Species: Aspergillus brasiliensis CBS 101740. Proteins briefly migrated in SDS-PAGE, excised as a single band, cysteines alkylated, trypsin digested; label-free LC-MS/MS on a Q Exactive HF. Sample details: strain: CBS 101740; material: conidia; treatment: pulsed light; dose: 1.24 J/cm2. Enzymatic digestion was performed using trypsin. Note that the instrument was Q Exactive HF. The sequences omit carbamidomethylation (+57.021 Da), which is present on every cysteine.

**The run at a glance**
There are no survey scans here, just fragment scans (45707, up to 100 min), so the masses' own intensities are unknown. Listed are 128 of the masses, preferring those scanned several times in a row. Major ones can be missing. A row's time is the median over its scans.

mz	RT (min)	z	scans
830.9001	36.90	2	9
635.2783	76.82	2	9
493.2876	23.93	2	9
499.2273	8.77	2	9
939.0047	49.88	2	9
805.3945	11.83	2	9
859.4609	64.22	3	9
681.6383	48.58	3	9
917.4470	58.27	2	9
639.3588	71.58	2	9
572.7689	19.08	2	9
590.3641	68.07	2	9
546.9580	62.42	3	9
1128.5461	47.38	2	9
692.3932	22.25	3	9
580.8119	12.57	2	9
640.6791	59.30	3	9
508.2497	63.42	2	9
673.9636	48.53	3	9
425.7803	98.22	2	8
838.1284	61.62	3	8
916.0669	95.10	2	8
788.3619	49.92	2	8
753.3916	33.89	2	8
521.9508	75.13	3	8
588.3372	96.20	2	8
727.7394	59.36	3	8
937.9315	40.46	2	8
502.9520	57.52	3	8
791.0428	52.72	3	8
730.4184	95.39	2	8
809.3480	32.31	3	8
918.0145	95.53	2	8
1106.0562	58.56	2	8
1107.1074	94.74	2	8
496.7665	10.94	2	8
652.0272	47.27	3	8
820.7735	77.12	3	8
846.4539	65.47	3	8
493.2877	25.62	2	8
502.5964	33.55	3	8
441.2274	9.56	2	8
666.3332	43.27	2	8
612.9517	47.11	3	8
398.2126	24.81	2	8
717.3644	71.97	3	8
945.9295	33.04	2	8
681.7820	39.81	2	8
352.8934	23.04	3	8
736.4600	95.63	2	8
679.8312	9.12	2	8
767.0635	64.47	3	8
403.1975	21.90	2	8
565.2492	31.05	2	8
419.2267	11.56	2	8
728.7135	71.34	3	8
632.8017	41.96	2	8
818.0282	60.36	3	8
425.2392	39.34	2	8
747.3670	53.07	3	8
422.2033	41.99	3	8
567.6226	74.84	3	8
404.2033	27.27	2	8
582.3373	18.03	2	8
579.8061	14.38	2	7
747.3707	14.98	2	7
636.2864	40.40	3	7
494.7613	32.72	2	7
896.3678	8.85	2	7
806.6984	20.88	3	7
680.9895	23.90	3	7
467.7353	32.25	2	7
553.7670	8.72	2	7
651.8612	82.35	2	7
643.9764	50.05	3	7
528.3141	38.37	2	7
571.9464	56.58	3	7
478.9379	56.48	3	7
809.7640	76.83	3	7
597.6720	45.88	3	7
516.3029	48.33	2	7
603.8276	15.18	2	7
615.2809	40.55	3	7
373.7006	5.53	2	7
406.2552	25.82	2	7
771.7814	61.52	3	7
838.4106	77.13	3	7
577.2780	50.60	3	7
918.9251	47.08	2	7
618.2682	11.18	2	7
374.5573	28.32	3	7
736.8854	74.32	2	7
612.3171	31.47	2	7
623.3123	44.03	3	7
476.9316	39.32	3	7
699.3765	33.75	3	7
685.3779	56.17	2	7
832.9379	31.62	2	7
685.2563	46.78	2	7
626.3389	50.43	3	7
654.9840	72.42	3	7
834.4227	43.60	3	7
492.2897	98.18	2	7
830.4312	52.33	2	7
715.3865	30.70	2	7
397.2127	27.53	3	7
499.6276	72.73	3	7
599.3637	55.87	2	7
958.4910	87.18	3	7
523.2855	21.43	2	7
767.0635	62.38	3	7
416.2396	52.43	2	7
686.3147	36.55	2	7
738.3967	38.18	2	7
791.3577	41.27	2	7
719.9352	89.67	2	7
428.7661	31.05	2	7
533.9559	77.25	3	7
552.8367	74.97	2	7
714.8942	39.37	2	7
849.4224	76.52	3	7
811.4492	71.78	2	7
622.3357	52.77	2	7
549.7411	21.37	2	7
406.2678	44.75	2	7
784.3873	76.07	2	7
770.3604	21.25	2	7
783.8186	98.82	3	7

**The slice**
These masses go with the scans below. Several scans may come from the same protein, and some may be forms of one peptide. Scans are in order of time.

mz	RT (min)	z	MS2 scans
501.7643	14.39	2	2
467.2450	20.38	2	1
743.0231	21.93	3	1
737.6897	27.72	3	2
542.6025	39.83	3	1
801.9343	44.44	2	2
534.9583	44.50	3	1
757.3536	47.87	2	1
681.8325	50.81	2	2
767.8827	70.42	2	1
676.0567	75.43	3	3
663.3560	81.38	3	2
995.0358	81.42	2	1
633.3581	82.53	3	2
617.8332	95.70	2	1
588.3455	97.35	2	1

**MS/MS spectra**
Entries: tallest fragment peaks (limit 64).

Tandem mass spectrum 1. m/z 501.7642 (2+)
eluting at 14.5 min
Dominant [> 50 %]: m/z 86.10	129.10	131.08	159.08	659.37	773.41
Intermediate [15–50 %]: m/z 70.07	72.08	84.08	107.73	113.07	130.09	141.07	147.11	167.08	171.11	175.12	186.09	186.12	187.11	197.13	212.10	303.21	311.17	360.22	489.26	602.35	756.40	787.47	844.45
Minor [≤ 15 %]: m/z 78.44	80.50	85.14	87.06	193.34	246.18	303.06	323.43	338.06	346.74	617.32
Putative peptide: ASANGLENVK
Confidence: confident, 99%
Protein: Heat shock protein 60 (ASPBRDRAFT_47855, A0A1L9U6L5)
Labelled peaks: 72.08 [imm(V)]; 84.08 [imm(K-NH3)]; 86.10 [imm(L/I)]; 87.06 [imm(N)]; 129.10 [y1-H2O+]; 130.09 [y1-NH3+]; 131.08 [a2+]; 141.07 [b2-H2O+]; 147.11 [y1+]; 159.08 [b2+]; 171.11 [int(GL)]; 186.09 [int(AN)]; 212.10 [b3-H2O+]; 246.18 [y2+]; 360.22 [y3+]; 489.26 [y4+]; 602.35 [y5+]; 659.37 [y6+]; 773.41 [y7+]; 844.45 [y8+]

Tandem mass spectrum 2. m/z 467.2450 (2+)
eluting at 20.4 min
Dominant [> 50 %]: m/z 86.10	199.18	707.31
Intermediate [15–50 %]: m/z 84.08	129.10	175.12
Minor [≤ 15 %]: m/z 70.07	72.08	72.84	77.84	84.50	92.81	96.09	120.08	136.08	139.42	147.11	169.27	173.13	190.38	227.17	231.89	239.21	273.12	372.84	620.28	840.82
Putative peptide: LISNAMER
Confidence: tentative, 50%
Alternative assignments: anything else (tentative, 50%)
Protein: Heat shock protein 60 (ASPBRDRAFT_47855, A0A1L9U6L5), if the peptide is right
Labelled peaks: 86.10 [imm(L/I)]; 175.12 [y1+]; 199.18 [a2+]; 227.17 [b2+]; 273.12 [int(SNA)]; 620.28 [y5+]; 707.31 [y6+]

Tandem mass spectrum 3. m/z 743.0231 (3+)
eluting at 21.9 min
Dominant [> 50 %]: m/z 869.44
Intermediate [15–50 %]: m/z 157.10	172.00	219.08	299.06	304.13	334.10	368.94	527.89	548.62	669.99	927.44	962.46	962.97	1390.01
Putative peptide: GVM(ox)ADPTTSEYEKEKLQER
Confidence: tentative, 60%
Alternative assignments: anything else (tentative, 40%)
Protein: Heat shock protein 60 (ASPBRDRAFT_47855, A0A1L9U6L5), if the peptide is right
Labelled peaks: 157.10 [b2+]; 304.13 [b3+]; 334.10 [int(M(ox)AD)]; 869.44 [y14++]; 962.46 [b17++]; 962.97 [b17++ 13C]

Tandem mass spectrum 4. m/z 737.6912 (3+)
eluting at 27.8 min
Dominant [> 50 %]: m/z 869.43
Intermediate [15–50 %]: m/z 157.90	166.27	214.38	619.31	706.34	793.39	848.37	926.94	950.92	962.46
Putative peptide: GVMADPTTSEYEKEKLQER
Confidence: tentative, 60%
Alternative assignments: anything else (tentative, 40%)
Protein: Heat shock protein 60 (ASPBRDRAFT_47855, A0A1L9U6L5), if the peptide is right
Labelled peaks: 869.43 [y14++]; 926.94 [y15++]; 962.46 [y16++]

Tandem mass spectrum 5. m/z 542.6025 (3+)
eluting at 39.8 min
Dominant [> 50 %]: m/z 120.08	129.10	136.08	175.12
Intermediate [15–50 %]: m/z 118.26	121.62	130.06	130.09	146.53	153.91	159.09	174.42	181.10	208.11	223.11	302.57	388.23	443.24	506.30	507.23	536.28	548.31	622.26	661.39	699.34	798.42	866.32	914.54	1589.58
Putative peptide: SPHILLVEDDATCR
Confidence: fairly confident, 90%
Protein: Transcription factor (ASPBRDRAFT_495359, A0A1L9UNA6)
Labelled peaks: 175.12 [y1+]; 507.23 [y4+]; 548.31 [b5+]; 622.26 [y5+]; 661.39 [b6+]; 866.32 [y7+]

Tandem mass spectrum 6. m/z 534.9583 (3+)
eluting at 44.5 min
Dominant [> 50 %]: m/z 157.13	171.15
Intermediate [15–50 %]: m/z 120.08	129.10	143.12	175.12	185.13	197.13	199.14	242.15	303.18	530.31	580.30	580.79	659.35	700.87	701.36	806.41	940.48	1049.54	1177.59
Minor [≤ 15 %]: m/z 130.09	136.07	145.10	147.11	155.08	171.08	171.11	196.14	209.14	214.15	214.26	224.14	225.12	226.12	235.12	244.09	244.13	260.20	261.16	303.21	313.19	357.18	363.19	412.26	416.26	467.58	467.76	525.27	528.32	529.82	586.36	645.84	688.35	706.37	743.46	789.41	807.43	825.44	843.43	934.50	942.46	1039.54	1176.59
Putative peptide: AIQLQDKFENLGAR
Confidence: confident, 99%
Protein: Heat shock protein 60 (ASPBRDRAFT_47855, A0A1L9U6L5)
Labelled peaks: 120.08 [imm(F)]; 143.12 [int(LG-CO)]; 157.13 [a2+]; 171.11 [int(LG)]; 175.12 [y1+]; 185.13 [b2+]; 214.15 [int(IQ-CO)]; 242.15 [int(IQ)]; 244.09 [int(QD)]; 303.18 [y3+]; 313.19 [b3+]; 357.18 [int(LQD)]; 416.26 [y4+]; 467.76 [y8++]; 525.27 [y9++]; 530.31 [y5+]; 580.30 [y10-H2O++]; 580.79 [y10-NH3++]; 645.84 [y11++]; 659.35 [y6+]; 700.87 [y12-H2O++]; 701.36 [y12-NH3++]; 706.37 [b13-NH3++]; 806.41 [y7+]; 934.50 [y8+]; 1049.54 [y9+]; 1177.59 [y10+]

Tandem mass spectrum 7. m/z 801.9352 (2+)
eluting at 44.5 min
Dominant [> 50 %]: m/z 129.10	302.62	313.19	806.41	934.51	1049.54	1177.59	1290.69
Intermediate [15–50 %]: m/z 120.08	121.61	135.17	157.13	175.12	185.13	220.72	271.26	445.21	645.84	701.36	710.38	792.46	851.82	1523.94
The same neutral mass as scan 6, at another charge and at about the same time. Shared peaks include that scan's b2+, b3+, y1+, y7+, y8+, y9+, y10+ and y11++.
Putative peptide: AIQLQDKFENLGAR
Confidence: confident, 99%
Protein: Heat shock protein 60 (ASPBRDRAFT_47855, A0A1L9U6L5)
Labelled peaks: 120.08 [imm(F)]; 157.13 [a2+]; 175.12 [y1+]; 185.13 [b2+]; 313.19 [b3+]; 645.84 [y11++]; 701.36 [y12-NH3++]; 806.41 [y7+]; 934.51 [y8+]; 1049.54 [y9+]; 1177.59 [y10+]; 1290.69 [y11+]

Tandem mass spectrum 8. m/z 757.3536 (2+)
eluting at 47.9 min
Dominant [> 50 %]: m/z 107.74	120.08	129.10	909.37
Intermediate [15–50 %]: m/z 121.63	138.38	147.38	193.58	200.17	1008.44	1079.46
Putative peptide: SSFLAVGCDDSTVR
Confidence: tentative, 60%
Alternative assignments: anything else (tentative, 40%)
Protein: Pre-mRNA-splicing factor RSE1 (ASPBRDRAFT_205603, A0A1L9UNL8), if the peptide is right
Labelled peaks: 120.08 [imm(F)]; 909.37 [y8+]; 1008.44 [y9+]; 1079.46 [y10+]

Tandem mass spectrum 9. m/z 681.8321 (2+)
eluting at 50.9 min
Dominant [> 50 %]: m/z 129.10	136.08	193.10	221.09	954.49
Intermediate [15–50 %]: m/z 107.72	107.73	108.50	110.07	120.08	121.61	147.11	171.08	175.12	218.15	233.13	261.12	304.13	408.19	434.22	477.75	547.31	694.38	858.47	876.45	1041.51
Putative peptide: GYTSPYFITDAK
Confidence: confident, 99%
Protein: Heat shock protein 60 (ASPBRDRAFT_47855, A0A1L9U6L5)
Labelled peaks: 120.08 [imm(F)]; 129.10 [y1-H2O+]; 136.08 [imm(Y)]; 147.11 [y1+]; 193.10 [a2+]; 218.15 [y2+]; 221.09 [b2+]; 233.13 [int(PY-CO)]; 261.12 [int(PY)]; 304.13 [b3-H2O+]; 408.19 [int(PYF)]; 434.22 [y4+]; 477.75 [y8++]; 547.31 [y5+]; 694.38 [y6+]; 954.49 [y8+]; 1041.51 [y9+]

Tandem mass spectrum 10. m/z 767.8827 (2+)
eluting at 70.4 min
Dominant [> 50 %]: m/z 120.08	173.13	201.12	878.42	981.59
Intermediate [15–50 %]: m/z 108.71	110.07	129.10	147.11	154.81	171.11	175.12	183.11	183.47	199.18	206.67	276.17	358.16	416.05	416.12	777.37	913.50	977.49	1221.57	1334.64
Putative peptide: TVLDEVTGELSDTR
Confidence: confident, 99%
Protein: Pre-mRNA-splicing factor RSE1 (ASPBRDRAFT_205603, A0A1L9UNL8)
Labelled peaks: 173.13 [a2+]; 175.12 [y1+]; 183.11 [b2-H2O+]; 201.12 [b2+]; 276.17 [y2+]; 358.16 [int(LDE)]; 777.37 [y7+]; 878.42 [y8+]; 977.49 [y9+]; 1221.57 [y11+]; 1334.64 [y12+]

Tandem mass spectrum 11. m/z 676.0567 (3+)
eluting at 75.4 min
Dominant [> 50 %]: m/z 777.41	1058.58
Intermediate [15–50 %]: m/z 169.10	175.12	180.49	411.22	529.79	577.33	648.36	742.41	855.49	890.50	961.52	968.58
Putative peptide: KISAVQDIIPALEASTTLR
Confidence: confident, 99%
Protein: Heat shock protein 60 (ASPBRDRAFT_47855, A0A1L9U6L5)
Labelled peaks: 169.10 [int(PA)]; 175.12 [y1+]; 411.22 [int(PALE)]; 529.79 [y10++]; 577.33 [y5+]; 648.36 [y6+]; 742.41 [b7+]; 777.41 [y7+]; 855.49 [b8+]; 890.50 [y8+]; 961.52 [y9+]; 968.58 [b9+]; 1058.58 [y10+]

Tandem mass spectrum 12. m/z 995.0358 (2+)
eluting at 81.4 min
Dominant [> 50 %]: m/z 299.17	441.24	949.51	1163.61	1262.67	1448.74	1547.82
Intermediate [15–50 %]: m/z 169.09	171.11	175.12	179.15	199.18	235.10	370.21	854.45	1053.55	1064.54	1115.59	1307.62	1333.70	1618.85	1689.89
Putative peptide: GIQAAVDAVVDYLQQNKR with an M+1 precursor
Confidence: confident, 99%
Protein: Heat shock protein 60 (ASPBRDRAFT_47855, A0A1L9U6L5)
Labelled peaks: 171.11 [b2+]; 175.12 [y1+]; 299.17 [b3+]; 370.21 [b4+]; 441.24 [b5+]; 949.51 [y7+]; 1064.54 [y8+]; 1163.61 [y9+]; 1262.67 [y10+]; 1448.74 [y12+]; 1547.82 [y13+]; 1618.85 [y14+]; 1689.89 [y15+]

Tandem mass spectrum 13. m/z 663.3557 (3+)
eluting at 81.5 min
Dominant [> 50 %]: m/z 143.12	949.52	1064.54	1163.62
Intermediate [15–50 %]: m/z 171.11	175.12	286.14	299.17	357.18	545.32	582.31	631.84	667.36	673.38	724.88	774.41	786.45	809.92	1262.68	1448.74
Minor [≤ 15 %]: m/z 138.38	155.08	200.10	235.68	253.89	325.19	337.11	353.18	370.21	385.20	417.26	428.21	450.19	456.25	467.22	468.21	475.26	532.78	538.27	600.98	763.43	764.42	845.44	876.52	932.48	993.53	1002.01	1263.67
Putative peptide: GIQAAVDAVVDYLQQNKR
Confidence: confident, 99%
Protein: Heat shock protein 60 (ASPBRDRAFT_47855, A0A1L9U6L5)
Labelled peaks: 143.12 [a2+]; 171.11 [b2+]; 175.12 [y1+]; 200.10 [int(QA)]; 286.14 [int(AVD)]; 299.17 [b3+]; 353.18 [b4-NH3+]; 357.18 [int(AAVD)]; 370.21 [b4+]; 417.26 [y3+]; 475.26 [y7++]; 532.78 [y8++]; 545.32 [y4+]; 582.31 [y9++]; 631.84 [y10++]; 667.36 [y11++]; 673.38 [y5+]; 724.88 [y12++]; 774.41 [y13++]; 786.45 [y6+]; 809.92 [y14++]; 845.44 [y15++]; 932.48 [y7-NH3+]; 949.52 [y7+]; 1064.54 [y8+]; 1163.62 [y9+]; 1262.68 [y10+]; 1448.74 [y12+]

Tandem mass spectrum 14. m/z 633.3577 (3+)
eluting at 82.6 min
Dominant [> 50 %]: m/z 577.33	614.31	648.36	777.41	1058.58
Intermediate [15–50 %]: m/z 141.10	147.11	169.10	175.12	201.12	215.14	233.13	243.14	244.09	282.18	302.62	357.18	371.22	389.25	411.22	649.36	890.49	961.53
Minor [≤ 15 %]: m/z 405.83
Compared with scan 11, the neutral mass is about 128.10 Da lighter. Recurring here: that scan's y1+, y5+, y6+, y7+, y8+, y9+ and y10+. Shifted by that mass: that scan's b7+ to 614.31 (b6+ here).
Putative peptide: ISAVQDIIPALEASTTLR
Confidence: confident, 99%
Protein: Heat shock protein 60 (ASPBRDRAFT_47855, A0A1L9U6L5)
Labelled peaks: 141.10 [int(PA-CO)]; 169.10 [int(PA)]; 175.12 [y1+]; 201.12 [b2+]; 215.14 [int(TL)]; 243.14 [int(LE)]; 244.09 [int(QD)]; 282.18 [int(IPA)]; 371.22 [b4+]; 389.25 [y3+]; 411.22 [int(PALE)]; 577.33 [y5+]; 614.31 [b6+]; 648.36 [y6+]; 777.41 [y7+]; 890.49 [y8+]; 961.53 [y9+]; 1058.58 [y10+]

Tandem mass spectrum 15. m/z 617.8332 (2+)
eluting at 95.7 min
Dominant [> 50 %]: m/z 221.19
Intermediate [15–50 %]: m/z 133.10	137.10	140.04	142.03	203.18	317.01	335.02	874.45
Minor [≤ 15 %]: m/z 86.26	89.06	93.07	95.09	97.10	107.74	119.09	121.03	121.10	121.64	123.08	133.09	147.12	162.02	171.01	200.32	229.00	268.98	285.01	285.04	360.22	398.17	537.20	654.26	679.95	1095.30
Putative peptide: no reliable match

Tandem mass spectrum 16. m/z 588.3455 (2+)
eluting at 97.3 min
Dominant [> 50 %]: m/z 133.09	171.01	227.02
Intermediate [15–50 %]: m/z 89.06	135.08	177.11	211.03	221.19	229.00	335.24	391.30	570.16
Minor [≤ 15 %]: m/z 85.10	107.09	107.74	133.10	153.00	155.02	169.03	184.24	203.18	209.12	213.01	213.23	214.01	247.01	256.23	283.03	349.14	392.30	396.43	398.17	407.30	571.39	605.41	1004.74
Putative peptide: unidentified

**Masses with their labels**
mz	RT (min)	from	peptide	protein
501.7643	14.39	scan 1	ASANGLENVK	Heat shock protein 60 (A0A1L9U6L5)
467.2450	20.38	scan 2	LISNAMER (only a guess)	Heat shock protein 60 (A0A1L9U6L5), if the peptide is right
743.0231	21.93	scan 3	GVM(ox)ADPTTSEYEKEKLQER (uncertain)	Heat shock protein 60 (A0A1L9U6L5), if the peptide is right
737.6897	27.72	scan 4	GVMADPTTSEYEKEKLQER (uncertain)	Heat shock protein 60 (A0A1L9U6L5), if the peptide is right
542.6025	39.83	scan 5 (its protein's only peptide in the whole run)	SPHILLVEDDATCR	Transcription factor (A0A1L9UNA6) (rests on one peptide)
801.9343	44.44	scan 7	AIQLQDKFENLGAR	Heat shock protein 60 (A0A1L9U6L5)
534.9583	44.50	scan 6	AIQLQDKFENLGAR	Heat shock protein 60 (A0A1L9U6L5)
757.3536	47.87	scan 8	SSFLAVGCDDSTVR (uncertain)	Pre-mRNA-splicing factor RSE1 (A0A1L9UNL8), if the peptide is right
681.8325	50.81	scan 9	GYTSPYFITDAK	Heat shock protein 60 (A0A1L9U6L5)
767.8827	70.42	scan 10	TVLDEVTGELSDTR	Pre-mRNA-splicing factor RSE1 (A0A1L9UNL8)
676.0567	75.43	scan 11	KISAVQDIIPALEASTTLR	Heat shock protein 60 (A0A1L9U6L5)
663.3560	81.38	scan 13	GIQAAVDAVVDYLQQNKR	Heat shock protein 60 (A0A1L9U6L5)
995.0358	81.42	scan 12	GIQAAVDAVVDYLQQNKR with an M+1 precursor	Heat shock protein 60 (A0A1L9U6L5)
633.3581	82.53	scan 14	ISAVQDIIPALEASTTLR	Heat shock protein 60 (A0A1L9U6L5)
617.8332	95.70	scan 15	unassigned	-
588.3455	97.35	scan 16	unassigned	-

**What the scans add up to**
- Scans 1, 6, 7, 9, 11, 12, 13 and 14: 6 peptides of Heat shock protein 60 (ASPBRDRAFT_47855, A0A1L9U6L5). These scans cover residues 91-104, 151-168, 230-241, 258-276 and 455-464 of its 587 residues. Scans 2, 3 and 4 may belong here too.